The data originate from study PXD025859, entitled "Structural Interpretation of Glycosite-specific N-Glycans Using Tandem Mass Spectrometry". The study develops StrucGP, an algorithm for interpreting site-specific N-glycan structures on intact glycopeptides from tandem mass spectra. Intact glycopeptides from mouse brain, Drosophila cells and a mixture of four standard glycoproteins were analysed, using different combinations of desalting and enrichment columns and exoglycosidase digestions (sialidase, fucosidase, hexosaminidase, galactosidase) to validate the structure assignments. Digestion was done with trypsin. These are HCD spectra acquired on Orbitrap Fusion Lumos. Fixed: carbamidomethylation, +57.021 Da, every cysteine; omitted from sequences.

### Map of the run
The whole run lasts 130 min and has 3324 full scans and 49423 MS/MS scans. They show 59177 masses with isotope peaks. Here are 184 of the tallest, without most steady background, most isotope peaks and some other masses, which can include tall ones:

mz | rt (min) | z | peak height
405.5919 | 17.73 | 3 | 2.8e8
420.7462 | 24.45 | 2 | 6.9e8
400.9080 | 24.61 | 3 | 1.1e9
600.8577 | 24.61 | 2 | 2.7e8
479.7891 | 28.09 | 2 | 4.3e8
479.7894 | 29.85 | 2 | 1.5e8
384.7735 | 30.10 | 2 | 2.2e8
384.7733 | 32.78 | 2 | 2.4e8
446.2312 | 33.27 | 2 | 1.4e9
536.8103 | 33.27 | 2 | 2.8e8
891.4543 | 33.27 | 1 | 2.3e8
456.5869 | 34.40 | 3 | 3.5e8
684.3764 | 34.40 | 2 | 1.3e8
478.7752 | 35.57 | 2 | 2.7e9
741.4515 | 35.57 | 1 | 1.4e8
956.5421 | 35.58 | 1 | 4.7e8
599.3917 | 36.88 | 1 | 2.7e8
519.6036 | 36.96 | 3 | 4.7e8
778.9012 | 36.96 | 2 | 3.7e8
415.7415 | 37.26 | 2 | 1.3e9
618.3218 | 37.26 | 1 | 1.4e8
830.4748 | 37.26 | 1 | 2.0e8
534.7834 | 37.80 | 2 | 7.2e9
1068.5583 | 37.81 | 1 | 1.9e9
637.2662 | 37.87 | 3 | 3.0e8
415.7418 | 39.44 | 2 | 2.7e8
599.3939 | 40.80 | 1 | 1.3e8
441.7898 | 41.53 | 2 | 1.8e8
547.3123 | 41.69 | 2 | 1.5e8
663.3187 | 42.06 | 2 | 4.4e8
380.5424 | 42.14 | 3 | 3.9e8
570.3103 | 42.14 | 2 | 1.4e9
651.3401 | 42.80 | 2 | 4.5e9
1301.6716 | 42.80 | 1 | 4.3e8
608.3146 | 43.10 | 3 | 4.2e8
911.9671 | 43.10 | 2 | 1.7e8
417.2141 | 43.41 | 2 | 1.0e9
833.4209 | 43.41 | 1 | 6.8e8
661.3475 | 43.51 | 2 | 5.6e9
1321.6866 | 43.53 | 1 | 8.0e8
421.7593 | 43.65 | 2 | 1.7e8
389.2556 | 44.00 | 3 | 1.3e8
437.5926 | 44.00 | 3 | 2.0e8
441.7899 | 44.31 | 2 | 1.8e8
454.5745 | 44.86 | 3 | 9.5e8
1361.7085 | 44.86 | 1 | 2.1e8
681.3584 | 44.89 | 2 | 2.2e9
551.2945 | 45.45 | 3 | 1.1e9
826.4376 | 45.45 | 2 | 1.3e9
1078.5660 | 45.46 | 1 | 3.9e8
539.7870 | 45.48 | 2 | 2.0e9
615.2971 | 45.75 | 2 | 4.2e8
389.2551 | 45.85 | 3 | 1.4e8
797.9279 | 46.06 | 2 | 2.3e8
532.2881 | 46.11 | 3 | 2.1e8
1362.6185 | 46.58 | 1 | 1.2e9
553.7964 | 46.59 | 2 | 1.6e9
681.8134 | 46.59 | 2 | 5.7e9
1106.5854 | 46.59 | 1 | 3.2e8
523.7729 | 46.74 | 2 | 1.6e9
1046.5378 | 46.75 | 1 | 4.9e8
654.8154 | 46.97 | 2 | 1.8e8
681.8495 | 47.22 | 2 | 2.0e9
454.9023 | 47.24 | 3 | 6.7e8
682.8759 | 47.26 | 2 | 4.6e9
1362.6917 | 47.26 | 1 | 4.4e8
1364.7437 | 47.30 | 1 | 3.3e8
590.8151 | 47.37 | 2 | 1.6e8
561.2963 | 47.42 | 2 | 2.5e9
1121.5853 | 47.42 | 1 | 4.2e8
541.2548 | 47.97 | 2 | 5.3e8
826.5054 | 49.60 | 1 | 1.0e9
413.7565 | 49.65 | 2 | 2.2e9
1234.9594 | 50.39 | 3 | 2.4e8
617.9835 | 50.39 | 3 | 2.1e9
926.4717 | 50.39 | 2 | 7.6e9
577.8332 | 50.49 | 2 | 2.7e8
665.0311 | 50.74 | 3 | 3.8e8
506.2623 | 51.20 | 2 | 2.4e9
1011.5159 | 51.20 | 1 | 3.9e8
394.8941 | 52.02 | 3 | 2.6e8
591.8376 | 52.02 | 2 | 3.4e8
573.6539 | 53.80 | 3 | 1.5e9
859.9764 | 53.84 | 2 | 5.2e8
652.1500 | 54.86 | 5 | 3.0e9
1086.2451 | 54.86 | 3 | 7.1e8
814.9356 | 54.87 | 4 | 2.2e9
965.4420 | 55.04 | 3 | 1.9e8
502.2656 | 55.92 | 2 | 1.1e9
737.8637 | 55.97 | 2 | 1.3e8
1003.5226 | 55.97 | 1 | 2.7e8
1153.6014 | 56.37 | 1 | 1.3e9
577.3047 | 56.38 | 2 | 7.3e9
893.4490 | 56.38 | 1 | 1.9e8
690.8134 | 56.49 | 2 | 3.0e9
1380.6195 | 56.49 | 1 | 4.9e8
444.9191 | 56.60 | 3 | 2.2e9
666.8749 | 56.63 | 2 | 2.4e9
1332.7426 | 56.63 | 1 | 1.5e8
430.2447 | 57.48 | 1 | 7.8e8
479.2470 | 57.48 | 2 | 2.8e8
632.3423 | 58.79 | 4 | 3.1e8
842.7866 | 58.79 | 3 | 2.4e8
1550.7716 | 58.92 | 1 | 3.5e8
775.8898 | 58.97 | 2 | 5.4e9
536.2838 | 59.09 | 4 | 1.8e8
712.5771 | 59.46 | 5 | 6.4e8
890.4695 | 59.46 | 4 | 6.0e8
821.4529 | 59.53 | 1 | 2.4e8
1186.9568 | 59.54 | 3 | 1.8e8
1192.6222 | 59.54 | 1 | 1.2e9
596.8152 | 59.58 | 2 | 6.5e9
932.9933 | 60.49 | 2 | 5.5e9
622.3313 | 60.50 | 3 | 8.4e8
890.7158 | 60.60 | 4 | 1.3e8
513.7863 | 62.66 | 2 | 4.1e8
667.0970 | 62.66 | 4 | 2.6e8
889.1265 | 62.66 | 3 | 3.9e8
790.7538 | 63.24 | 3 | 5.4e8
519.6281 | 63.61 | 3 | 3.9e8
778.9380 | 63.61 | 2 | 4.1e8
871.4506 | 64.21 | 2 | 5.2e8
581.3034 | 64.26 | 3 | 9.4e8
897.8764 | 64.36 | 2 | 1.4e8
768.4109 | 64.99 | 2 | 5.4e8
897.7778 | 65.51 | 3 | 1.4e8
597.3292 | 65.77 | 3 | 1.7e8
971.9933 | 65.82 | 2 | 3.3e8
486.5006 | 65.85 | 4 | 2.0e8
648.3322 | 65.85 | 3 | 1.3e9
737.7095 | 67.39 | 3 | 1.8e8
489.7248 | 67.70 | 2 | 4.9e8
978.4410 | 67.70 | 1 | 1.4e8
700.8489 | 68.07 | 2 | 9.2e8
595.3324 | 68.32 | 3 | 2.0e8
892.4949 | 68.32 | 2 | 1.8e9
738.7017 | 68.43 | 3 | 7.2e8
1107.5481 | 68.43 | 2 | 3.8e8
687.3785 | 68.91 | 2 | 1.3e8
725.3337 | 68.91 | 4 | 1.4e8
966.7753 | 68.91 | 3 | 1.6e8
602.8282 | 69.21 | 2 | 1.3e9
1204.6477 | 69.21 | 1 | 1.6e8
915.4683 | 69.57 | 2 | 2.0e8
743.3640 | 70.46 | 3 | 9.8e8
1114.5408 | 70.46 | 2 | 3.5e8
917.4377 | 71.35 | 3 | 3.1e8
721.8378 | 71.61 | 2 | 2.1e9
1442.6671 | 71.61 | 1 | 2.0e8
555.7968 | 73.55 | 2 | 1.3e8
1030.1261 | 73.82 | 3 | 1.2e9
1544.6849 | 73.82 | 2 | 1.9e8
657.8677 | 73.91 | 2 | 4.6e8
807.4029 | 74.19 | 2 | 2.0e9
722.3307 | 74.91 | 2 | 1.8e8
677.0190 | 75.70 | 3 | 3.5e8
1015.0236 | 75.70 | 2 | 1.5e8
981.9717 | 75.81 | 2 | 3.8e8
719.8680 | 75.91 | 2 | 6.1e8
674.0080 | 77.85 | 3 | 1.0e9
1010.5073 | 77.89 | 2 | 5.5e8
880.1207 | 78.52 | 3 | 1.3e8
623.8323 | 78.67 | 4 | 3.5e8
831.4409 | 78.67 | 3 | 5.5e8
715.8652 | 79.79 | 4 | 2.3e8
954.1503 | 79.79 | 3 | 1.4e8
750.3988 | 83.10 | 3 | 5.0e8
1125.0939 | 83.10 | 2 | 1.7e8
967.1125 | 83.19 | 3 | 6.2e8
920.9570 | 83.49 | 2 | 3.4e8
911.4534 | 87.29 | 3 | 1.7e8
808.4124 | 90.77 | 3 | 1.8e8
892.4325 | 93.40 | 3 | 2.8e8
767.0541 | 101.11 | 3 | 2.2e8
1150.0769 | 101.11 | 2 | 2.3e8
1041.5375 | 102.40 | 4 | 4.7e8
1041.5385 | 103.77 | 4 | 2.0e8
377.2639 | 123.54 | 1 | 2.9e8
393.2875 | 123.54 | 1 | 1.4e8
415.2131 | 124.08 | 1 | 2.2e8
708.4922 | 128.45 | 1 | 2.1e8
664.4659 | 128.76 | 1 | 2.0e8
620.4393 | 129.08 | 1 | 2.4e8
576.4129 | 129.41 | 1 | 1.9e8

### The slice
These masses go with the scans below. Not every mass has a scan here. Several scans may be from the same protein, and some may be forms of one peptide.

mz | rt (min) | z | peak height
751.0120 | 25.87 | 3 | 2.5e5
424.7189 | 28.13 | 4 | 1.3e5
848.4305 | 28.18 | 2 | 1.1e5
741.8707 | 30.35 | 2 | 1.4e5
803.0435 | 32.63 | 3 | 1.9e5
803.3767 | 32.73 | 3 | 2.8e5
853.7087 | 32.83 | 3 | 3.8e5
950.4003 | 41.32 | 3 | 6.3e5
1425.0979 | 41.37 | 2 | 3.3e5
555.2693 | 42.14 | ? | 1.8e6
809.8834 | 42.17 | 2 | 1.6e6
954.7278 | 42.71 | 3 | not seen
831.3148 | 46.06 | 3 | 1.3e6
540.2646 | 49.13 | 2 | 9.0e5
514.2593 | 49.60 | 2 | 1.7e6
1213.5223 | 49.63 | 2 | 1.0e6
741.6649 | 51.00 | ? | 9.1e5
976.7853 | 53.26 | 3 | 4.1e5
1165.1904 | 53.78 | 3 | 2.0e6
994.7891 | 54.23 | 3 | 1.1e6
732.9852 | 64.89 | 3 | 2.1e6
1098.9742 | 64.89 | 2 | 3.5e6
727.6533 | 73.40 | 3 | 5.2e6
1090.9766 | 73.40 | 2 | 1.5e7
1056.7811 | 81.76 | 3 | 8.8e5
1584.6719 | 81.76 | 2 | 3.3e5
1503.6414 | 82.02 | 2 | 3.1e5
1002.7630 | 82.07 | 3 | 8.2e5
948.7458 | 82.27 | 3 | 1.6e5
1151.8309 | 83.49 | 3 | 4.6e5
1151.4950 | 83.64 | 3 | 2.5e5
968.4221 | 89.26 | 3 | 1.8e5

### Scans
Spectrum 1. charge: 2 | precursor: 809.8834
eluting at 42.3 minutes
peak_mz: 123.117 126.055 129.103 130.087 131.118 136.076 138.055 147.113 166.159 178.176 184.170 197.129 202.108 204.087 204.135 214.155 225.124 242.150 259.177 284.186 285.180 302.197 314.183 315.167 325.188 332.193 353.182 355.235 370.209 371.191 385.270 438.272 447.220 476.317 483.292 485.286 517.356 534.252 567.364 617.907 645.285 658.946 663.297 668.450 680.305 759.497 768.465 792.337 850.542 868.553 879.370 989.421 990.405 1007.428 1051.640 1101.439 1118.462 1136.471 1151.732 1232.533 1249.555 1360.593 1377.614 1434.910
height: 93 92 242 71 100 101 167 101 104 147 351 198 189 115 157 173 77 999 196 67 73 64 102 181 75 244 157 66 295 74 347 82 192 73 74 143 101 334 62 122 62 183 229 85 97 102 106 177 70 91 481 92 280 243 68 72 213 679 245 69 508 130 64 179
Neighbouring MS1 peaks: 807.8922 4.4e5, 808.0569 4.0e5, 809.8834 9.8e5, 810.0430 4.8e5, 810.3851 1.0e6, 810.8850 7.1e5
Fragment matches: 129.103 (y1-H2O), 130.087 (y1-NH3), 147.113 (y1), 204.135 (y2), 214.155 (a3), 242.150 (b3), 314.183 (y3-H2O), 315.167 (y3-NH3), 332.193 (y3), 353.182 (b4-NH3), 355.235 (internal-LQI), 370.209 (b4), 371.191 (internal-QIE), 447.220 (y4), 483.292 (b5), 534.252 (y5), 645.285 (y6-H2O), 663.297 (y6), 680.305 (y12-H2O++), 792.337 (y7), 879.370 (y8), 989.421 (y9-H2O), 990.405 (y9-NH3), 1007.428 (y9), 1118.462 (y10-H2O), 1136.471 (y10), 1232.533 (y11-NH3), 1249.555 (y11), 1360.593 (y12-NH3), 1377.614 (y12)
Peptide matches: {"GALQIEQSEESDQGK": 0.99}
Source protein: Receptor-type tyrosine-protein phosphatase delta (Ptprd, Q64487)

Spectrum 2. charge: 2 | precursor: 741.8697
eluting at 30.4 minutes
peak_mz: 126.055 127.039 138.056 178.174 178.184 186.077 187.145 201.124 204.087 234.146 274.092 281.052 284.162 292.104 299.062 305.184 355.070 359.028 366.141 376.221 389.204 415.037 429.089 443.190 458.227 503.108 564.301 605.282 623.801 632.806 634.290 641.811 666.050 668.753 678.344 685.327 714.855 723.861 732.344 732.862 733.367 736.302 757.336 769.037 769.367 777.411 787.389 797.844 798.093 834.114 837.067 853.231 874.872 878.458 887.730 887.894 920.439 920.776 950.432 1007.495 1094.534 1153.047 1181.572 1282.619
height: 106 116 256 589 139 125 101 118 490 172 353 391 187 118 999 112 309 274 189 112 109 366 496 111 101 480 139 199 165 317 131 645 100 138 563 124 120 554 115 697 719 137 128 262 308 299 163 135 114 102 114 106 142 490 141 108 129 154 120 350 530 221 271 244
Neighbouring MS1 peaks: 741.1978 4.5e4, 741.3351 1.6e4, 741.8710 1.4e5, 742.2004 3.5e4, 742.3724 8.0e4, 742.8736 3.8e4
Fragment matches: 201.124 (b2), 234.146 (y2), 284.162 (b3-H2O), 305.184 (y3), 376.221 (y4), 389.204 (b4), 458.227 (b5-H2O), 564.301 (y6), 605.282 (b6), 632.806 (y13-H2O++), 641.811 (y13++), 678.344 (y7), 685.327 (y14++), 732.862 (precursor-H2O++), 733.367 (precursor-H2O++ 13C), 777.411 (y8), 787.389 (b8-H2O), 878.458 (y9), 1007.495 (y10), 1094.534 (y11), 1181.572 (y12), 1282.619 (y13)
Peptide matches: {"LSTSSETVNSTAASK": 0.99}
Source protein: Neuronal tyrosine-phosphorylated phosphoinositide-3-kinase adapter 2 (Nyap2, Q8BM65)

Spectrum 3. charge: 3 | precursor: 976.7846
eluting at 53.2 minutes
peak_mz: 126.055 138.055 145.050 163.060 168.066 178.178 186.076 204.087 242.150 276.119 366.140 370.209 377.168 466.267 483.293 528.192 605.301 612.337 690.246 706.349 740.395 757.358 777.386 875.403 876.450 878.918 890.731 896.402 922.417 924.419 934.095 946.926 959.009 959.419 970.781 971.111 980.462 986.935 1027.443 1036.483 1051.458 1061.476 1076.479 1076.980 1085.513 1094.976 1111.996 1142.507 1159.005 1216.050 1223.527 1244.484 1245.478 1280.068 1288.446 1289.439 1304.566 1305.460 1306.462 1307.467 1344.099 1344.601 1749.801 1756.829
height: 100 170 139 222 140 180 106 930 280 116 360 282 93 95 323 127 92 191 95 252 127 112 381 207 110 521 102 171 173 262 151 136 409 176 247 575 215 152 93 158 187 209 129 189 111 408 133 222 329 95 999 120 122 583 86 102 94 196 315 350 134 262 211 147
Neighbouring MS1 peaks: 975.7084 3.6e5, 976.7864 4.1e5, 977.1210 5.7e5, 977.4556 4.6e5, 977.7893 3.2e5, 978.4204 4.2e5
Against scan 1, this peptide measures about 1309.58 Da heavier. Recurring here: that scan's b3, b4 and b5.
Fragment matches: 242.150 (b3), 370.209 (b4), 466.267 (b5-NH3), 483.293 (b5), 605.301 (y6), 612.337 (b6), 706.349 (y7), 740.395 (b7), 757.358 (y14++), 777.386 (y8), 876.450 (y9), 896.402 (y24+++), 922.417 (y17++), 934.095 (y25+++), 946.926 (b17++), 970.781 (precursor-H2O+++), 971.111 (precursor-NH3+++), 986.935 (y18++), 1036.483 (y10), 1051.458 (y19++), 1076.479 (b19++), 1076.980 (b19++ 13C), 1085.513 (b10), 1094.976 (y20++), 1111.996 (b20++), 1159.005 (y21++), 1223.527 (y22++), 1280.068 (y23++), 1344.099 (y24++), 1344.601 (y24++ 13C)
Peptide matches: {"GALQIEQSEESDQGKYECVATNSAGTR": 0.99}
Source protein: Receptor-type tyrosine-protein phosphatase delta (Ptprd, Q64487)

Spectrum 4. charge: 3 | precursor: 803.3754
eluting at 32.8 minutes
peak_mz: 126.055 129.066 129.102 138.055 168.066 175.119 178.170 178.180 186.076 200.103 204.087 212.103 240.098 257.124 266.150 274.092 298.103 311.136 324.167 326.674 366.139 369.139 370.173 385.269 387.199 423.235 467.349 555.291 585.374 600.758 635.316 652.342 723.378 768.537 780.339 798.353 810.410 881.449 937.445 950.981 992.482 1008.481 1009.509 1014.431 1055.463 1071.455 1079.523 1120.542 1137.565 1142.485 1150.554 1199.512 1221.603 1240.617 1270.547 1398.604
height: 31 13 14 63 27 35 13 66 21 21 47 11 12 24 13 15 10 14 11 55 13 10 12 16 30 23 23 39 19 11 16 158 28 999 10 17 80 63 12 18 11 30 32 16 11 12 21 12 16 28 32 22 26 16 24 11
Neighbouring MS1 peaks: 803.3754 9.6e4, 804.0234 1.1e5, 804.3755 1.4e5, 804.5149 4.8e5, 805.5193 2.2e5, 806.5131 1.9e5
Fragment matches: 175.119 (y1), 200.103 (internal-AGA), 257.124 (internal-GAQ), 266.150 (internal-APP), 324.167 (b3), 326.674 (y6++), 370.173 (y3-NH3), 387.199 (y3), 423.235 (b4), 555.291 (y5), 635.316 (y6-NH3), 652.342 (y6), 723.378 (y7), 780.339 (b7-H2O), 798.353 (b7), 810.410 (y8), 881.449 (y9), 992.482 (y10-NH3), 1009.509 (y10), 1014.431 (b9), 1071.455 (b10), 1120.542 (y11-NH3), 1137.565 (y11), 1142.485 (b11), 1199.512 (b12), 1270.547 (b13), 1398.604 (b14)
Peptide matches: {"VSHVCSQTN(deam)GAGAQQASAPPAPDR isolated at M+1": 0.90}
Source protein: Leucine-rich repeat and fibronectin type III domain-containing protein 1 (Lrfn1, Q2WF71)

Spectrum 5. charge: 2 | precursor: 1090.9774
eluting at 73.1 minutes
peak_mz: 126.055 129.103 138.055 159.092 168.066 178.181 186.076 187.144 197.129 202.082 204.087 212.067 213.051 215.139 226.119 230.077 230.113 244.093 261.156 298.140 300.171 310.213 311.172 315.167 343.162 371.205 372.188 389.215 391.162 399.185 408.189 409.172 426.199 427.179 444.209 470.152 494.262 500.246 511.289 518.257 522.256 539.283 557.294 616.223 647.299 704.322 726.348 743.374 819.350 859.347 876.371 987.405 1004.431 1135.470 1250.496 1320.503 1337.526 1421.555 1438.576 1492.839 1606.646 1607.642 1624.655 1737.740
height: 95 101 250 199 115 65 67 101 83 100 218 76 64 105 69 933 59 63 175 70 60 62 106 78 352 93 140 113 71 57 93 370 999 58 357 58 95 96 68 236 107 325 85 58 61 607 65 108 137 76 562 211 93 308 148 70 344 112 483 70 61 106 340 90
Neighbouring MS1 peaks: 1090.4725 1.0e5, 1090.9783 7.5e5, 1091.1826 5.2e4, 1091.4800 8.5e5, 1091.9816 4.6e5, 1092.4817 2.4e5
Fragment matches: 129.103 (y1-H2O), 159.092 (Imm-W), 187.144 (internal-LT-CO), 197.129 (internal-LT-H2O), 202.082 (a2), 212.067 (b2-H2O), 213.051 (b2-NH3), 215.139 (internal-LT), 230.077 (b2), 261.156 (y2), 300.171 (internal-LW), 315.167 (a3), 343.162 (b3), 371.205 (y3-H2O), 372.188 (y3-NH3), 389.215 (y3), 426.199 (b4-H2O), 427.179 (b4-NH3), 444.209 (b4), 500.246 (y4-H2O), 518.257 (y4), 539.283 (b5-H2O), 557.294 (b5), 647.299 (y5), 704.322 (y6), 726.348 (b6-NH3), 743.374 (b6), 819.350 (y7), 859.347 (y8-NH3), 876.371 (y8), 987.405 (y9-NH3), 1004.431 (y9), 1135.470 (y10), 1250.496 (y11), 1320.503 (y12-NH3), 1337.526 (y12), 1421.555 (y13-NH3), 1438.576 (y13), 1606.646 (y14-H2O), 1607.642 (y14-NH3), 1624.655 (y14), 1737.740 (y15)
Peptide matches: {"DNLTLWTSDMQGDGEEQNK": 0.99}
Source protein: 14-3-3 protein epsilon (Ywhae, P62259)

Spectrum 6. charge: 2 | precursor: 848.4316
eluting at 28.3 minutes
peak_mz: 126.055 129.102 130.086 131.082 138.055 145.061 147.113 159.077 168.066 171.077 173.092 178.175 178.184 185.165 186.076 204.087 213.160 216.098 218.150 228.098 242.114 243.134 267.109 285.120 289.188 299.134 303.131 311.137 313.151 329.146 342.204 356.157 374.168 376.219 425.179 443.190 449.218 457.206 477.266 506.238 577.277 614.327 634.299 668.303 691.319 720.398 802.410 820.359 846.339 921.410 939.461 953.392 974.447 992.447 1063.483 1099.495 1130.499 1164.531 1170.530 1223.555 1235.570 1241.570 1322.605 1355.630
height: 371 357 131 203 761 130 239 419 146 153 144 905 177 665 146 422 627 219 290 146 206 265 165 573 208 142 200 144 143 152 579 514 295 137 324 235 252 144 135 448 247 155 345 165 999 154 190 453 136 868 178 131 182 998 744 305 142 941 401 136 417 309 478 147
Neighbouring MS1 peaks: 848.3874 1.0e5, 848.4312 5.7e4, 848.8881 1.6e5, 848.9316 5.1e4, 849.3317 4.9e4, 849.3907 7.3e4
Fragment matches: 129.102 (y1-H2O), 130.086 (y1-NH3), 147.113 (y1), 185.165 (a2), 213.160 (b2), 218.150 (y2), 289.188 (y3), 342.204 (b3), 376.219 (y4), 477.266 (y5), 614.327 (y6), 802.410 (y8), 939.461 (y9), 1099.495 (y10), 1170.530 (y11), 1223.555 (y12-H2O), 1241.570 (y12)
Peptide matches: {"VIEIAACHSTHTSAAK": 0.99}
Source protein: RCC1 and BTB domain-containing protein 1 (Rcbtb1, Q6NXM2)

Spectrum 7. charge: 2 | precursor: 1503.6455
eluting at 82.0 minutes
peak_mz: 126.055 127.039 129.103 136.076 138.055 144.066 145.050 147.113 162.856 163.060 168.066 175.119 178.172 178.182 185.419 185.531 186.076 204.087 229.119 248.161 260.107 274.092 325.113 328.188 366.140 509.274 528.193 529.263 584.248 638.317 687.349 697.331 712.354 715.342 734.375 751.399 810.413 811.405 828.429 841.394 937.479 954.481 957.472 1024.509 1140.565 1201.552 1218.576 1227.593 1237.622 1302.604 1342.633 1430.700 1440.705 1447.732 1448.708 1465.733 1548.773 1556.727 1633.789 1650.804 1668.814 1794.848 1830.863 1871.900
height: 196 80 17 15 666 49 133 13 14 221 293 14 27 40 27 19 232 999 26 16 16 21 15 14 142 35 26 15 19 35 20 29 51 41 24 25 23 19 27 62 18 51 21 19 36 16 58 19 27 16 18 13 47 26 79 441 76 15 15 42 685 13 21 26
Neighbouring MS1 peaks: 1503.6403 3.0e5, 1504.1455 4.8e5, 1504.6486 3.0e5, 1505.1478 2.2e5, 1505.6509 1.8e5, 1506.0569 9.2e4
Fragment matches: 129.103 (y1-H2O), 138.055 (ox HexNAc fragment), 144.066 (ox HexNAc fragment), 147.113 (y1), 168.066 (ox HexNAc-2H2O), 186.076 (ox HexNAc-H2O), 204.087 (ox HexNAc), 229.119 (b2), 248.161 (y2), 328.188 (b3), 366.140 (ox HexHexNAc), 509.274 (y4), 528.193 (ox Hex2HexNAc), 529.263 (b5), 638.317 (y5), 687.349 (a6), 697.331 (b6-H2O), 715.342 (b6), 734.375 (y6-NH3), 751.399 (y6), 810.413 (b7-H2O), 811.405 (b7-NH3), 828.429 (b7), 937.479 (y7), 957.472 (b8), 1024.509 (y8), 1201.552 (b10-NH3), 1218.576 (b10), 1237.622 (y10), 1302.604 (b11-NH3), 1465.733 (Y0), 1668.814 (Y1), 1871.900 (Y2)
Peptide matches: {"IDVNSWIENFTK plus an N-glycan near 1541 Da; its composition is open": 0.90}
Source protein: Voltage-dependent calcium channel subunit alpha-2/delta-1 (Cacna2d1, O08532)

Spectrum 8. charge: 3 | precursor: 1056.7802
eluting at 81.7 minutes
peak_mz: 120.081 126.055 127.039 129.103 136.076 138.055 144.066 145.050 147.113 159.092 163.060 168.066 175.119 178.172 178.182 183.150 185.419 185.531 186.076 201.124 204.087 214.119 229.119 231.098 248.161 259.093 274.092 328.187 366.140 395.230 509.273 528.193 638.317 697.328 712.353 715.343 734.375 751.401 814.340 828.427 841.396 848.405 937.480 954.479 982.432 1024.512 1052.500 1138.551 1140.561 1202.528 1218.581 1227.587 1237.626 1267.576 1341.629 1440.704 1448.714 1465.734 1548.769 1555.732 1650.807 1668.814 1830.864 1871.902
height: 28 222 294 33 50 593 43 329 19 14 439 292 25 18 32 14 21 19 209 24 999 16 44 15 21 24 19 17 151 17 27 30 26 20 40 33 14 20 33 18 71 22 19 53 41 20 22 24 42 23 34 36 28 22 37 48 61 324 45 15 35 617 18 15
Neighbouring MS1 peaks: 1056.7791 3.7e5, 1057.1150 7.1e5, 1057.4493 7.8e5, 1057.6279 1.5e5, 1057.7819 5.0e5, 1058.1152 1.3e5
Fragment matches: 120.081 (Imm-F), 129.103 (y1-H2O), 138.055 (ox HexNAc fragment), 144.066 (ox HexNAc fragment), 147.113 (y1), 159.092 (Imm-W), 168.066 (ox HexNAc-2H2O), 186.076 (ox HexNAc-H2O), 201.124 (a2), 204.087 (ox HexNAc), 214.119 (internal-VN), 229.119 (b2), 248.161 (y2), 328.187 (b3), 366.140 (ox HexHexNAc), 395.230 (y3), 509.273 (y4), 528.193 (ox Hex2HexNAc), 638.317 (y5), 697.328 (b6-H2O), 715.343 (b6), 734.375 (y6-NH3), 751.401 (y6), 828.427 (b7), 937.480 (y7), 1024.512 (y8), 1138.551 (y9), 1218.581 (b10), 1237.626 (y10), 1465.734 (Y0), 1668.814 (Y1), 1871.902 (Y2)
Peptide matches: {"IDVNSWIEN(HexNAc2Hex8)FTK": 0.90}
Source protein: Voltage-dependent calcium channel subunit alpha-2/delta-1 (Cacna2d1, O08532)

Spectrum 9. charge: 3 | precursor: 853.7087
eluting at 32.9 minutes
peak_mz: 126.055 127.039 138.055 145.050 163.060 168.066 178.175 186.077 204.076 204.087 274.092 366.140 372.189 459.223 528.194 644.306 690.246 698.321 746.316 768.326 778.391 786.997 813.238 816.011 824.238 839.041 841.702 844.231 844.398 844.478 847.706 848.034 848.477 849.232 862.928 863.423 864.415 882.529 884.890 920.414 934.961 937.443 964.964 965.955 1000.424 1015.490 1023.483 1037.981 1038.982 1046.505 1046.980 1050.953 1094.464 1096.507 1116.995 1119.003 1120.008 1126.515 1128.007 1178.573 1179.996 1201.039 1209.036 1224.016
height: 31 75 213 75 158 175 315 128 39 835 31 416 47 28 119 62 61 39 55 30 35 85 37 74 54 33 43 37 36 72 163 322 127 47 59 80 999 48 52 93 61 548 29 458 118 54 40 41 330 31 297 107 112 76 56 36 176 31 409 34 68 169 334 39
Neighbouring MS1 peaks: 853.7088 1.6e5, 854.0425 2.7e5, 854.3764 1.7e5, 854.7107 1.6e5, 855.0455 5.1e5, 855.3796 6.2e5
Fragment matches: 372.189 (b4), 459.223 (b5), 746.316 (y14-H2O++), 786.997 (y23+++), 816.011 (y24+++), 847.706 (precursor-H2O+++), 848.034 (precursor-NH3+++), 884.890 (y17++), 920.414 (y18++), 1000.424 (y19++), 1050.953 (y20++), 1094.464 (y21++), 1179.996 (y23++)
Peptide matches: {"LSGNSTCASATSETTSHSTCGSVTR": 0.90}
Source protein: Transmembrane protein 266 (Tmem266, Q8BZB3)

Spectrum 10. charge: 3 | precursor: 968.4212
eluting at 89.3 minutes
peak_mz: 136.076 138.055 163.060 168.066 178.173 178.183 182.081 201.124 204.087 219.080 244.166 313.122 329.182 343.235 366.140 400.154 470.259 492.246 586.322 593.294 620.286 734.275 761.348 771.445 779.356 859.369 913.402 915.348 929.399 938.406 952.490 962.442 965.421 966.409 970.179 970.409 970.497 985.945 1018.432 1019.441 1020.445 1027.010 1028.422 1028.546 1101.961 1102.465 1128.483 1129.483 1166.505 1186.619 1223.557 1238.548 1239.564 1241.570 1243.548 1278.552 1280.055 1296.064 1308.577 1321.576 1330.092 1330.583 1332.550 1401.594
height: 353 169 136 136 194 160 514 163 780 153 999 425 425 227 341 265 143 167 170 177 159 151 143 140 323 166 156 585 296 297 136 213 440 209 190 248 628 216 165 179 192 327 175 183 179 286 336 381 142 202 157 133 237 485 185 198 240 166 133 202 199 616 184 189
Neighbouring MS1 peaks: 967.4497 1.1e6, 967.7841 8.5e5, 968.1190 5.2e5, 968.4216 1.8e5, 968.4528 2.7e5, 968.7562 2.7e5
Fragment matches: 136.076 (Imm-Y), 182.081 (y1), 201.124 (b2), 313.122 (y2), 329.182 (b3), 400.154 (y3), 492.246 (b4), 593.294 (b5), 761.348 (b7-H2O), 779.356 (b7), 915.348 (y8), 965.421 (b9), 1128.483 (b10), 1129.483 (y10), 1223.557 (b11-H2O), 1241.570 (b11), 1401.594 (b12)
Peptide matches: {"SIQYTDAGEYICTASNTIGQDSQSMY": 0.99}
Source protein: Neural cell adhesion molecule 1 (Ncam1, P13595)

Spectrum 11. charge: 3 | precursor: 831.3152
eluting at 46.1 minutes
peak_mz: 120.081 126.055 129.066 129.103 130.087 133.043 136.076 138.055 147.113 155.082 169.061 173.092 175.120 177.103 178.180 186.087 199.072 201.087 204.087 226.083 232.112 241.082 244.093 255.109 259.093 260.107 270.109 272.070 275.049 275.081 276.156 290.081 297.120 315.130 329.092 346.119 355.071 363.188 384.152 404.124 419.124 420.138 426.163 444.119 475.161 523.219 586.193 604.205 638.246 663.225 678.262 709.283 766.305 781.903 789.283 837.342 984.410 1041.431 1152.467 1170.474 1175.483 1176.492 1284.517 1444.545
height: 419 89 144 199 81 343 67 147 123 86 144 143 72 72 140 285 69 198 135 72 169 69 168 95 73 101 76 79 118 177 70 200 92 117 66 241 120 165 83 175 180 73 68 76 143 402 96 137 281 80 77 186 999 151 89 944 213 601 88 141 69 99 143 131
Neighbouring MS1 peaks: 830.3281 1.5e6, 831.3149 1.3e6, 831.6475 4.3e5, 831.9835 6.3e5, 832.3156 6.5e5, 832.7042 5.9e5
Fragment matches: 120.081 (Imm-F), 129.066 (internal-AG), 129.103 (y1-H2O), 130.087 (y1-NH3), 133.043 (Imm-C(cam)), 147.113 (y1), 169.061 (b2-NH3), 173.092 (y3-H2O++), 186.087 (b2), 226.083 (internal-NE-H2O), 232.112 (internal-CV-CO), 241.082 (internal-EE-H2O), 244.093 (internal-NE), 259.093 (internal-EE), 260.107 (internal-CV), 272.070 (internal-CE-H2O), 275.081 (internal-CN), 276.156 (y2), 290.081 (internal-CE), 297.120 (internal-EGQ-H2O), 315.130 (internal-EGQ), 329.092 (b3-NH3), 346.119 (b3), 363.188 (y3), 404.124 (internal-CNE), 419.124 (internal-CEE), 420.138 (internal-CVC), 475.161 (b4), 523.219 (y4), 586.193 (b5-H2O), 604.205 (b5), 638.246 (y5), 709.283 (y6), 766.305 (y7), 789.283 (b7), 837.342 (y8), 984.410 (y9), 1041.431 (y10), 1152.467 (y11-H2O), 1170.474 (y11), 1284.517 (y12), 1444.545 (y13)
Peptide matches: {"GQCEEGQCVCNEGFAGADCSEK": 0.99}
Source protein: Tenascin (Tnc, Q80YX1)

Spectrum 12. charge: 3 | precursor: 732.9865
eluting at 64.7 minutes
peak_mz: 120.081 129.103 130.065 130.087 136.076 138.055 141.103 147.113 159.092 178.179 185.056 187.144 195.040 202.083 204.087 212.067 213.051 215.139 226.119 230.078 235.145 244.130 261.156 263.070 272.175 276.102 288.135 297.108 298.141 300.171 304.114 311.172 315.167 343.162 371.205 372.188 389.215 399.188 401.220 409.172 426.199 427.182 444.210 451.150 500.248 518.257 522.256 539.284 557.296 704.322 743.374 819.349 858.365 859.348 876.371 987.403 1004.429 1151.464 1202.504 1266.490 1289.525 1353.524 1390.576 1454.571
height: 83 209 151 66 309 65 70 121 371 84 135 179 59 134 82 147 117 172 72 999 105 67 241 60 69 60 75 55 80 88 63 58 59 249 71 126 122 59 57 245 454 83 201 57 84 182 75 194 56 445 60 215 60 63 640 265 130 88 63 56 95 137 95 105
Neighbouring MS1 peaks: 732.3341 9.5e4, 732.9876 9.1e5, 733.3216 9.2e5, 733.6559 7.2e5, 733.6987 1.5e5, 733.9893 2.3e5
Compared with scan 5, the neutral mass is about 16.00 Da heavier. Shared peaks include that scan's b6, y2, y3, y4, y6, y7, y8 and y9. Moved by the same mass: that scan's y10 to 1151.464, y11 to 1266.490, y12 to 1353.524, y13 to 1454.571.
Fragment matches: 129.103 (y1-H2O), 130.087 (y1-NH3), 147.113 (y1), 159.092 (Imm-W), 187.144 (internal-LT-CO), 202.083 (a2), 212.067 (b2-H2O), 213.051 (b2-NH3), 215.139 (internal-LT), 230.078 (b2), 244.130 (y2-NH3), 261.156 (y2), 263.070 (internal-DM(ox)), 272.175 (internal-LW-CO), 276.102 (internal-M(ox)Q), 288.135 (internal-WT), 300.171 (internal-LW), 304.114 (internal-TSD), 315.167 (a3), 343.162 (b3), 371.205 (y3-H2O), 372.188 (y3-NH3), 389.215 (y3), 401.220 (internal-TLW), 426.199 (b4-H2O), 427.182 (b4-NH3), 444.210 (b4), 451.150 (internal-TSDM(ox)), 500.248 (y4-H2O), 518.257 (y4), 539.284 (b5-H2O), 557.296 (b5), 704.322 (y6), 743.374 (b6), 819.349 (y7), 858.365 (y8-H2O), 859.348 (y8-NH3), 876.371 (y8), 987.403 (y9-NH3), 1004.429 (y9), 1151.464 (y10), 1266.490 (y11), 1289.525 (y12-CH4SO), 1353.524 (y12), 1390.576 (y13-CH4SO), 1454.571 (y13)
Peptide matches: {"DNLTLWTSDM(ox)QGDGEEQNK": 0.99}
Source protein: 14-3-3 protein epsilon (Ywhae, P62259)

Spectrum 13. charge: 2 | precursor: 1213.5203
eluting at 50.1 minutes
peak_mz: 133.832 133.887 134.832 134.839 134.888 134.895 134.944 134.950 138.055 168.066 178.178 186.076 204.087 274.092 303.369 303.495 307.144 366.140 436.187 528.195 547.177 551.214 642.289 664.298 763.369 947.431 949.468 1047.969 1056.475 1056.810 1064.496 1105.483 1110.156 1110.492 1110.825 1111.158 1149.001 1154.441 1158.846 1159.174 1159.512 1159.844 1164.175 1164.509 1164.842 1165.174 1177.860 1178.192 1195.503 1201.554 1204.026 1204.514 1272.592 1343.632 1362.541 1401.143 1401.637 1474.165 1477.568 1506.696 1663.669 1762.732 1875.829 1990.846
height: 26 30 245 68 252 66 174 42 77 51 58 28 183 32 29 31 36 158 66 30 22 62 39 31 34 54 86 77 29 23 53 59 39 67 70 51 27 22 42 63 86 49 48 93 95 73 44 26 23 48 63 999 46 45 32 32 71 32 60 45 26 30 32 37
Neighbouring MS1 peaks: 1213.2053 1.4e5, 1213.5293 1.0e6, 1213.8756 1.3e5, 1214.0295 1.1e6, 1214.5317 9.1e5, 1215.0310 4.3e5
Fragment matches: 307.144 (y2), 664.298 (y6), 1204.514 (precursor-H2O++), 1506.696 (y13), 1762.732 (b15)
Peptide matches: {"AFSHTESCTPEQLNCGDGKCK": 0.60}
Source protein: Suppressor of tumorigenicity 14 protein homolog (LOC418421, A0A8V0XH91, Gallus gallus), if the peptide is right

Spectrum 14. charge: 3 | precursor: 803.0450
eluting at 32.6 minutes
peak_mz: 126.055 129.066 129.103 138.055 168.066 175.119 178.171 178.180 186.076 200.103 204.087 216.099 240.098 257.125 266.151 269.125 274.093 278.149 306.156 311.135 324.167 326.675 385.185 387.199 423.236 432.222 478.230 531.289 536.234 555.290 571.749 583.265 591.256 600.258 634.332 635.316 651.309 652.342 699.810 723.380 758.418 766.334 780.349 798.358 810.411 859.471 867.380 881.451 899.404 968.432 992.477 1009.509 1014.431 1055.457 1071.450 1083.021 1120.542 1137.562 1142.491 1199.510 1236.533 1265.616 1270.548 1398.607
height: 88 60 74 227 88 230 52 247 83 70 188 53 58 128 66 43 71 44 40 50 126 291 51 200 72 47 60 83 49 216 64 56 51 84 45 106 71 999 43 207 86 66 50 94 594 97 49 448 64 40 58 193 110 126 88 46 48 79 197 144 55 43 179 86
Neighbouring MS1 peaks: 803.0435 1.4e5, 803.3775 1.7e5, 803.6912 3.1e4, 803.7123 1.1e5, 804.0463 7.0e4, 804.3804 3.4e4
Fragment matches: 129.066 (internal-GA), 175.119 (y1), 200.103 (internal-AQ), 216.099 (internal-SQ), 257.125 (internal-QQ), 266.151 (internal-APP), 278.149 (y5++), 306.156 (b3-H2O), 324.167 (b3), 326.675 (y6++), 385.185 (internal-GAQQ), 387.199 (y3), 423.236 (b4), 432.222 (y9-H2O++), 478.230 (internal-PPAPD), 536.234 (b10++), 555.290 (y5), 571.749 (b11++), 583.265 (b5), 591.256 (b12-H2O++), 600.258 (b12++), 634.332 (y6-H2O), 635.316 (y6-NH3), 652.342 (y6), 699.810 (b14++), 723.380 (y7), 780.349 (b7-H2O), 798.358 (b7), 810.411 (y8), 881.451 (y9), 899.404 (b8), 992.477 (y10-NH3), 1009.509 (y10), 1014.431 (b9), 1071.450 (b10), 1120.542 (y11-NH3), 1137.562 (y11), 1142.491 (b11), 1199.510 (b12), 1265.616 (y13), 1270.548 (b13), 1398.607 (b14)
Peptide matches: {"VSHVCSQTN(deam)GAGAQQASAPPAPDR": 0.98}
Source protein: Leucine-rich repeat and fibronectin type III domain-containing protein 1 (Lrfn1, Q2WF71)

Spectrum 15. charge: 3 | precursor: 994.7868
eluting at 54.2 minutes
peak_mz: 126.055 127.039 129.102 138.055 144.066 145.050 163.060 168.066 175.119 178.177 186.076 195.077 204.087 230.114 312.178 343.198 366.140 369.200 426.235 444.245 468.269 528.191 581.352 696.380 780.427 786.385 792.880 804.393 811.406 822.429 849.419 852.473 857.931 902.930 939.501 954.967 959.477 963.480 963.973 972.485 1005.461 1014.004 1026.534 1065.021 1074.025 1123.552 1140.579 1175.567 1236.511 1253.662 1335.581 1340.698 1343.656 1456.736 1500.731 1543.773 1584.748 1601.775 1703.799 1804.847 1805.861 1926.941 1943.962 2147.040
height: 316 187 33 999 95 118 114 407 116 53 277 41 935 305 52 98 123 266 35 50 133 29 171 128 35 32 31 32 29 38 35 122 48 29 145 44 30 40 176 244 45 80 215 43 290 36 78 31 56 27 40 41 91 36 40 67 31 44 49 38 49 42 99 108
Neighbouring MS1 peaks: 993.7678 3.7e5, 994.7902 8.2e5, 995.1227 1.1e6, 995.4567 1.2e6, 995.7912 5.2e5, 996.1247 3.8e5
Fragment matches: 138.055 (ox HexNAc fragment), 144.066 (ox HexNAc fragment), 168.066 (ox HexNAc-2H2O), 175.119 (y1), 186.076 (ox HexNAc-H2O), 204.087 (ox HexNAc), 230.114 (b2), 312.178 (y2), 343.198 (b3), 366.140 (ox HexHexNAc), 369.200 (y3), 426.235 (b4-H2O), 444.245 (b4), 468.269 (y4), 528.191 (ox Hex2HexNAc), 581.352 (y5), 696.380 (y6), 786.385 (b7-H2O), 792.880 (y15-NH3++), 804.393 (b7), 849.419 (y16-NH3++), 852.473 (y8), 857.931 (y16++), 939.501 (y9), 972.485 (Y0++), 1005.461 (b9), 1026.534 (y10), 1074.025 (Y1++), 1123.552 (y11-NH3), 1140.579 (y11), 1175.567 (Y2++), 1253.662 (y12), 1340.698 (y13), 1500.731 (y14), 1584.748 (y15-NH3), 1601.775 (y15), 1943.962 (Y0), 2147.040 (Y1)
Peptide matches: {"TQLTCSLNSSGVDIVGHR carrying about 1038 Da of N-glycan of unsettled composition": 0.90}
Source protein: Basigin (Bsg, P18572)

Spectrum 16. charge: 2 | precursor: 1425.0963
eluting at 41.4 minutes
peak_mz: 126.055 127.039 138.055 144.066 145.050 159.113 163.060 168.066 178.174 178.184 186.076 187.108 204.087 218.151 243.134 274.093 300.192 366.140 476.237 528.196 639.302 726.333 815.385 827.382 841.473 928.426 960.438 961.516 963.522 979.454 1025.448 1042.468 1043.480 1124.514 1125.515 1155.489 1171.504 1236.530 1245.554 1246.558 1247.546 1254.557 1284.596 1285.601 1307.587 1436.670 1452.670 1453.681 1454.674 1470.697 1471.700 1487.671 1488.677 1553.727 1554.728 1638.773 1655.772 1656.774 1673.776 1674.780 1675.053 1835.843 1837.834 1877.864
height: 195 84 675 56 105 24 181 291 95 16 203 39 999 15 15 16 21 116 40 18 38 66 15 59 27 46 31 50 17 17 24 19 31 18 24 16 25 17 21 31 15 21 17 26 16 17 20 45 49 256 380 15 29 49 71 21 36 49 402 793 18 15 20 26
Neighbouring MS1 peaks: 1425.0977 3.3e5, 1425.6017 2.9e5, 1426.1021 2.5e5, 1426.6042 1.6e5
Fragment matches: 138.055 (ox HexNAc fragment), 144.066 (ox HexNAc fragment), 159.113 (a2), 168.066 (ox HexNAc-2H2O), 186.076 (ox HexNAc-H2O), 187.108 (b2), 204.087 (ox HexNAc), 218.151 (y2), 243.134 (internal-LE), 300.192 (b3), 366.140 (ox HexHexNAc), 476.237 (y4), 528.196 (ox Hex2HexNAc), 639.302 (y5), 726.333 (y6), 815.385 (b8-NH3), 827.382 (y7), 928.426 (y8), 1025.448 (y9-NH3), 1042.468 (y9), 1124.514 (b10), 1125.515 (b10 13C), 1171.504 (y10), 1236.530 (b11-NH3), 1284.596 (y11), 1285.601 (y11 13C), 1470.697 (Y0), 1471.700 (Y0 13C), 1673.776 (Y1), 1674.780 (Y1 13C)
Peptide matches: {"SVLEN(HexNAc2Hex6)TTSYEEAK": 0.90}
Source protein: Acid ceramidase (Asah1, Q9WV54)

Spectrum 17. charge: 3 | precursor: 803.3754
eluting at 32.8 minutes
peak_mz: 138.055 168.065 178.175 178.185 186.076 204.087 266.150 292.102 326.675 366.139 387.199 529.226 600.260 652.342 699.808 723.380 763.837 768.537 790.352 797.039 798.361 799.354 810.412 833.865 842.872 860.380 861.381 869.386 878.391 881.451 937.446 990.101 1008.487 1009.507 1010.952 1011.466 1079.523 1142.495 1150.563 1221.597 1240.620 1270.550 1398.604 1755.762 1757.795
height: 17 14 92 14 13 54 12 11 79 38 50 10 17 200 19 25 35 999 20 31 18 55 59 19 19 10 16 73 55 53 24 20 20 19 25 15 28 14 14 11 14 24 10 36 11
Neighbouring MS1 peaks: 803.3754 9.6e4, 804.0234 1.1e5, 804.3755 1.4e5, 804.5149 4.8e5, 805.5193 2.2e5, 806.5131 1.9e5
Fragment matches: 266.150 (internal-APP), 326.675 (y6++), 387.199 (y3), 600.260 (b12++), 652.342 (y6), 699.808 (b14++), 723.380 (y7), 763.837 (b15++), 790.352 (b16-H2O++), 797.039 (precursor-H2O+++), 810.412 (y8), 833.865 (b17-H2O++), 842.872 (b17++), 869.386 (b18-H2O++), 878.391 (b18++), 881.451 (y9), 1009.507 (y10), 1142.495 (b11), 1270.550 (b13), 1398.604 (b14), 1755.762 (b18)
Peptide matches: {"VSHVCSQ(deam)TNGAGAQQASAPPAPDR isolated at M+1": 0.90}
Source protein: Leucine-rich repeat and fibronectin type III domain-containing protein 1 (Lrfn1, Q2WF71)

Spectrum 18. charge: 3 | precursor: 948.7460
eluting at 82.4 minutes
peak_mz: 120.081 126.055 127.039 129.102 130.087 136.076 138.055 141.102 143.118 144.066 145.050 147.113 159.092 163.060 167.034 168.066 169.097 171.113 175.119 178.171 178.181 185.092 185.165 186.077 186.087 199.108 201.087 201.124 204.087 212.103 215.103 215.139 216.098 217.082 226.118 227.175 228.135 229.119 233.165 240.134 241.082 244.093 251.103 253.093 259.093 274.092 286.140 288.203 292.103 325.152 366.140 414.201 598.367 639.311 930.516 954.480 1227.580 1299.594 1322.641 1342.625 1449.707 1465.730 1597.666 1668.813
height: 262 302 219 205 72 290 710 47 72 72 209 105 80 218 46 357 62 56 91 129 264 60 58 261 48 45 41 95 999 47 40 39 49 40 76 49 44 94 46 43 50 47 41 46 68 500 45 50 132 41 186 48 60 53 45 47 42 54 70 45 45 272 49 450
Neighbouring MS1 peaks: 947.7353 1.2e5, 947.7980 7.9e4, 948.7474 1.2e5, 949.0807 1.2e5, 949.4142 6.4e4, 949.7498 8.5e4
Fragment matches: none
Peptide matches: none found

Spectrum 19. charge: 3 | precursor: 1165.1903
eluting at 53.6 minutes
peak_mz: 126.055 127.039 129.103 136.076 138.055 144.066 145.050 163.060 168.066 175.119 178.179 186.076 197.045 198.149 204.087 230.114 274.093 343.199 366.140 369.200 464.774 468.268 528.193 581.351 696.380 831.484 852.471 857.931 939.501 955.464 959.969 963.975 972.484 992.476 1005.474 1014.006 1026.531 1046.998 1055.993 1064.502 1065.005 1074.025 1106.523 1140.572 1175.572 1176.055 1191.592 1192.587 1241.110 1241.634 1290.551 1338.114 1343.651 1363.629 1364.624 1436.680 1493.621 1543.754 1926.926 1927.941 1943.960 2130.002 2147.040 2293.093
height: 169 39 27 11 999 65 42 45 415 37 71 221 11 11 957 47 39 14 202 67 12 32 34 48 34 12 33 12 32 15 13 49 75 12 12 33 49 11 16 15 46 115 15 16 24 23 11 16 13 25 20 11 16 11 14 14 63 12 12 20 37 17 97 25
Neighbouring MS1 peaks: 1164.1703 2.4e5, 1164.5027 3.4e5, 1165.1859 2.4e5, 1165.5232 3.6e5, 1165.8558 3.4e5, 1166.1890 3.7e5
Fragment matches: 138.055 (ox HexNAc fragment), 144.066 (ox HexNAc fragment), 168.066 (ox HexNAc-2H2O), 175.119 (y1), 186.076 (ox HexNAc-H2O), 204.087 (ox HexNAc), 230.114 (b2), 343.199 (b3), 366.140 (ox HexHexNAc), 369.200 (y3), 468.268 (y4), 528.193 (ox Hex2HexNAc), 581.351 (y5), 696.380 (y6), 852.471 (y8), 857.931 (y16++), 939.501 (y9), 972.484 (Y0++), 1005.474 (b9), 1026.531 (y10), 1074.025 (Y1++), 1140.572 (y11), 1175.572 (Y2++), 1363.629 (b13), 1364.624 (b13 13C), 1943.960 (Y0), 2147.040 (Y1), 2293.093 (Y1+Fuc)
Peptide matches: {"TQLTCSLNSSGVDIVGHR carrying about 1550 Da of N-glycan of unsettled composition": 0.90}
Source protein: Basigin (Bsg, P18572)

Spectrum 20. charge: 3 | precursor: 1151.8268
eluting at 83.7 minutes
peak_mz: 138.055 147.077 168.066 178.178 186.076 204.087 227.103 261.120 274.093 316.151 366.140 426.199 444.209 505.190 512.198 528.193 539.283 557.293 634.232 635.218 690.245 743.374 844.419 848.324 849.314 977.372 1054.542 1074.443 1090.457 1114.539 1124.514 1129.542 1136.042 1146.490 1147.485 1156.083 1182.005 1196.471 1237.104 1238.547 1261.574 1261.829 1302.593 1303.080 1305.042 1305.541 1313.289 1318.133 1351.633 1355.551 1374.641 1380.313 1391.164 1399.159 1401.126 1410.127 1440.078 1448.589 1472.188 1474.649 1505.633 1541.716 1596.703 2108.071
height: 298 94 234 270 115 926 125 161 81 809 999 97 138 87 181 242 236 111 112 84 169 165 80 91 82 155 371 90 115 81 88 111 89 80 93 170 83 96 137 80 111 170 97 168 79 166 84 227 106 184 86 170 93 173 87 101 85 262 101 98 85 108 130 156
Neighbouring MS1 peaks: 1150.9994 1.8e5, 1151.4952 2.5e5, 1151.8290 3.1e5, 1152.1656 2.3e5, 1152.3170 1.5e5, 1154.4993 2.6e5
Fragment matches: 147.077 (y1), 261.120 (y2), 426.199 (b4-H2O), 444.209 (b4), 505.190 (y4), 539.283 (b5-H2O), 557.293 (b5), 634.232 (y5), 743.374 (b6), 844.419 (b7), 848.324 (y7), 1303.080 (b23++), 1305.042 (y23++), 1305.541 (y23++ 13C), 1355.551 (y24++), 1401.126 (b25-H2O++), 1410.127 (b25++), 1440.078 (y25-NH3++), 1448.589 (y25++), 1474.649 (b26++)
Peptide matches: {"DNLTLWTSDMQ(deam)GDGEEQNKEALQDVEDENQ isolated at M+1": 0.55, "DNLTLWTSDMQGDGEEQNKEALQDVEDENQ(deam) isolated at M+1": 0.20}
Source protein: 14-3-3 protein epsilon (Ywhae, P62259), if the peptide is right

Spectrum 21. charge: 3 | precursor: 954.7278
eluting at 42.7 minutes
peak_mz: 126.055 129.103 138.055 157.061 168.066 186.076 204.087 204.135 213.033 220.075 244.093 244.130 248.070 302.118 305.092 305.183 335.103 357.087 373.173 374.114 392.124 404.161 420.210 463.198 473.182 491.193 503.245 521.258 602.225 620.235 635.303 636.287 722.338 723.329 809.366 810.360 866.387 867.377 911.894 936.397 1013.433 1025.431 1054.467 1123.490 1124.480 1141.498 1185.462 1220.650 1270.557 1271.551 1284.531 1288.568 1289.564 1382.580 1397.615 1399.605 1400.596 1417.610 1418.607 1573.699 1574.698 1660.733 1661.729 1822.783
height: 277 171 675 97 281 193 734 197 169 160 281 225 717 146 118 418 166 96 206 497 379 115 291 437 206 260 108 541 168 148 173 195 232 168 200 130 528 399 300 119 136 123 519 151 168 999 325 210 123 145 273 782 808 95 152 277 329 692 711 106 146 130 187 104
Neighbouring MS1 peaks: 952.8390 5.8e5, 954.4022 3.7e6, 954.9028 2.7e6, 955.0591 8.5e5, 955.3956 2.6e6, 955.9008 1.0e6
Fragment matches: 138.055 (ox HexNAc fragment), 168.066 (ox HexNAc-2H2O), 186.076 (ox HexNAc-H2O), 204.087 (ox HexNAc), 503.245 (y4), 911.894 (Y0++), 1013.433 (Y1++), 1025.431 (y9), 1185.462 (y10), 1284.531 (y11), 1397.615 (y12), 1417.610 (b13), 1418.607 (b13 13C), 1822.783 (Y0)
Peptide matches: {"NSSHLVCSACFGPCAR with an N-glycan of about 1038 Da, composition not settled, taking the precursor as the M+1 isotope peak": 0.90}
Source protein: Protein disulfide isomerase Creld1 (Creld1, Q91XD7)

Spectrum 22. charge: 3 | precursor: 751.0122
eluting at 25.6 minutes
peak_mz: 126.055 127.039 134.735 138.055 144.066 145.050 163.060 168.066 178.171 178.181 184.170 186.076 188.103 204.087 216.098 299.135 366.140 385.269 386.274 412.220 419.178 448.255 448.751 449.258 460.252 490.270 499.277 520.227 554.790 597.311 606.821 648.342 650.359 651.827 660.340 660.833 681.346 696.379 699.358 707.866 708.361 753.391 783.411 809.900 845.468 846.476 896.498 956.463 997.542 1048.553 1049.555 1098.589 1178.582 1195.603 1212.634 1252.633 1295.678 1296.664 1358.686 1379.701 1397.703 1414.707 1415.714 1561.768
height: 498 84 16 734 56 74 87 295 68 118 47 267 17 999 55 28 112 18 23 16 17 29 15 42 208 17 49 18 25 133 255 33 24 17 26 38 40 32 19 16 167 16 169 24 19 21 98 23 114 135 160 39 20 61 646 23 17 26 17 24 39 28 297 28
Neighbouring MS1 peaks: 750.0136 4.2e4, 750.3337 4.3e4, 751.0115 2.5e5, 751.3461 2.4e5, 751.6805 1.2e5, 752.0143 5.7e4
Fragment matches: 138.055 (ox HexNAc fragment), 144.066 (ox HexNAc fragment), 168.066 (ox HexNAc-2H2O), 186.076 (ox HexNAc-H2O), 188.103 (a2), 204.087 (ox HexNAc), 216.098 (b2), 299.135 (b3-H2O), 366.140 (ox HexHexNAc), 412.220 (b4-H2O), 448.751 (y8++), 460.252 (y4), 490.270 (y9-H2O++), 499.277 (y9++), 597.311 (y5), 606.821 (Y0++), 696.379 (y6), 708.361 (Y1++), 753.391 (b7), 783.411 (y7), 809.900 (Y2++), 896.498 (y8), 997.542 (y9), 1098.589 (y10), 1212.634 (Y0), 1415.714 (Y1), 1561.768 (Y1+Fuc)
Peptide matches: {"N(HexNAc2Hex3Fuc1)TTISVHPSTR": 0.90}
Source protein: Vascular cell adhesion protein 1 (Vcam1, P29533)

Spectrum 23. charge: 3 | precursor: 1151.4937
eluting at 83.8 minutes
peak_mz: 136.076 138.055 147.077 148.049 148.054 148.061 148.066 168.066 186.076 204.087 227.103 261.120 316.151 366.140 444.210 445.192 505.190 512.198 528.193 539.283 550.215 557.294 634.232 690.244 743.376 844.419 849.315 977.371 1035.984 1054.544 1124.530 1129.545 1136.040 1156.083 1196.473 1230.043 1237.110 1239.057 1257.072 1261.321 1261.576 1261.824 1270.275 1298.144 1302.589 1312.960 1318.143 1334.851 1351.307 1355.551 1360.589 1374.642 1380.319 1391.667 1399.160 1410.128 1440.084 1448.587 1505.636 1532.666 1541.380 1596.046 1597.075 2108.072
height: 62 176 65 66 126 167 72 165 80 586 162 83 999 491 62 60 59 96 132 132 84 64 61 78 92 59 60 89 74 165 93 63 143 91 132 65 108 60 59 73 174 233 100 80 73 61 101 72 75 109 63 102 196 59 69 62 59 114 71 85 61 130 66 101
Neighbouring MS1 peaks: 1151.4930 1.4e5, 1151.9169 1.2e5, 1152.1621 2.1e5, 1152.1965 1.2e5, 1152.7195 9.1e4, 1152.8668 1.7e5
Fragment matches: 147.077 (y1), 261.120 (y2), 444.210 (b4), 505.190 (y4), 539.283 (b5-H2O), 557.294 (b5), 634.232 (y5), 743.376 (b6), 844.419 (b7), 977.371 (y8), 1230.043 (b22-NH3++), 1355.551 (y24++), 1360.589 (b24++), 1410.128 (b25++), 1440.084 (y25-NH3++), 1448.587 (y25++), 1532.666 (y13)
Peptide matches: {"DNLTLWTSDMQGDGEEQNKEALQ(deam)DVEDENQ": 0.45, "DNLTLWTSDMQGDGEEQN(deam)KEALQDVEDENQ": 0.10}
Positional isomers that this scan does not fully resolve.
Source protein: 14-3-3 protein epsilon (Ywhae, P62259), if the peptide is right

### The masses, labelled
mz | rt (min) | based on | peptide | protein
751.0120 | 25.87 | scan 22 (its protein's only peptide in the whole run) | N(HexNAc2Hex3Fuc1)TTISVHPSTR | Vcam1 (rests on one peptide)
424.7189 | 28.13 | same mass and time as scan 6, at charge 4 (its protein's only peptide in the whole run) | VIEIAACHSTHTSAAK | Rcbtb1 (rests on one peptide)
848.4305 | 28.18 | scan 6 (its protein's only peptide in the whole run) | VIEIAACHSTHTSAAK | Rcbtb1 (rests on one peptide)
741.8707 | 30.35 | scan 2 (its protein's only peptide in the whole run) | LSTSSETVNSTAASK | Nyap2 (rests on one peptide)
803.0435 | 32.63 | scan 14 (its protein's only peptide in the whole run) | VSHVCSQTN(deam)GAGAQQASAPPAPDR | Lrfn1 (rests on one peptide)
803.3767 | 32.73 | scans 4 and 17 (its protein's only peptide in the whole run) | VSHVCSQTN(deam)GAGAQQASAPPAPDR isolated at M+1 | Lrfn1 (rests on one peptide)
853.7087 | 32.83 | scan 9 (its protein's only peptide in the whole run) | LSGNSTCASATSETTSHSTCGSVTR | Tmem266 (rests on one peptide)
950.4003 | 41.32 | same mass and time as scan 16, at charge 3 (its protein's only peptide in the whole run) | SVLEN(HexNAc2Hex6)TTSYEEAK | Asah1 (rests on one peptide)
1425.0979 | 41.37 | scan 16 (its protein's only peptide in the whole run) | SVLEN(HexNAc2Hex6)TTSYEEAK | Asah1 (rests on one peptide)
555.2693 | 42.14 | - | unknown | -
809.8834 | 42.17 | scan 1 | GALQIEQSEESDQGK | Ptprd
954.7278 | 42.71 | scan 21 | NSSHLVCSACFGPCAR carrying about 1038 Da of N-glycan of unsettled composition, taking the precursor as the M+1 isotope peak | Creld1
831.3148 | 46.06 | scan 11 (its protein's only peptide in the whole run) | GQCEEGQCVCNEGFAGADCSEK | Tnc (rests on one peptide)
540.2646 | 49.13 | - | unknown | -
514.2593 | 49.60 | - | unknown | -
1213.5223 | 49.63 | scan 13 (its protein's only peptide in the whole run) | AFSHTESCTPEQLNCGDGKCK (uncertain) | Suppressor of tumorigenicity 14 protein homolog (A0A8V0XH91), if the peptide is right (rests on one peptide)
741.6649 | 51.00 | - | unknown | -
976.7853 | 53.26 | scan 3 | GALQIEQSEESDQGKYECVATNSAGTR | Ptprd
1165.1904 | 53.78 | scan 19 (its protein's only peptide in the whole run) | TQLTCSLNSSGVDIVGHR with an N-glycan of about 1550 Da, composition not settled | Bsg (rests on one peptide)
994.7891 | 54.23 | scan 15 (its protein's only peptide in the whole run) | TQLTCSLNSSGVDIVGHR, glycosylated (about 1038 Da of glycan, composition uncertain) | Bsg (rests on one peptide)
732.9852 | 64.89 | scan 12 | DNLTLWTSDM(ox)QGDGEEQNK | Ywhae
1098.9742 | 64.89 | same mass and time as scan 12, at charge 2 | DNLTLWTSDM(ox)QGDGEEQNK | Ywhae
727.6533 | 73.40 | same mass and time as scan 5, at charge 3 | DNLTLWTSDMQGDGEEQNK | Ywhae
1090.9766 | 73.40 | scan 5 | DNLTLWTSDMQGDGEEQNK | Ywhae
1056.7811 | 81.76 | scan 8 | IDVNSWIEN(HexNAc2Hex8)FTK | Cacna2d1
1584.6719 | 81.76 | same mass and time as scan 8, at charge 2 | IDVNSWIEN(HexNAc2Hex8)FTK | Cacna2d1
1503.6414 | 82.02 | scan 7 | IDVNSWIENFTK with an N-glycan of about 1541 Da, composition not settled | Cacna2d1
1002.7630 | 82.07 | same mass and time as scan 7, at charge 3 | IDVNSWIENFTK, glycosylated (about 1541 Da of glycan, composition uncertain) | Cacna2d1
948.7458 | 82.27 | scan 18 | unknown | -
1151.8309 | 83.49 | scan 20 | DNLTLWTSDMQ(deam)GDGEEQNKEALQDVEDENQ isolated at M+1 (uncertain) | Ywhae, if the peptide is right
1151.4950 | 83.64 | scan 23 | DNLTLWTSDMQGDGEEQNKEALQ(deam)DVEDENQ (only a guess) | Ywhae, if the peptide is right
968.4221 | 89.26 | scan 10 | SIQYTDAGEYICTASNTIGQDSQSMY | Ncam1

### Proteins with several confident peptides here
- Scans 1 and 3: 2 peptides of Receptor-type tyrosine-protein phosphatase delta (Ptprd, Q64487). These scans cover residues 190-216 of its 1912 residues.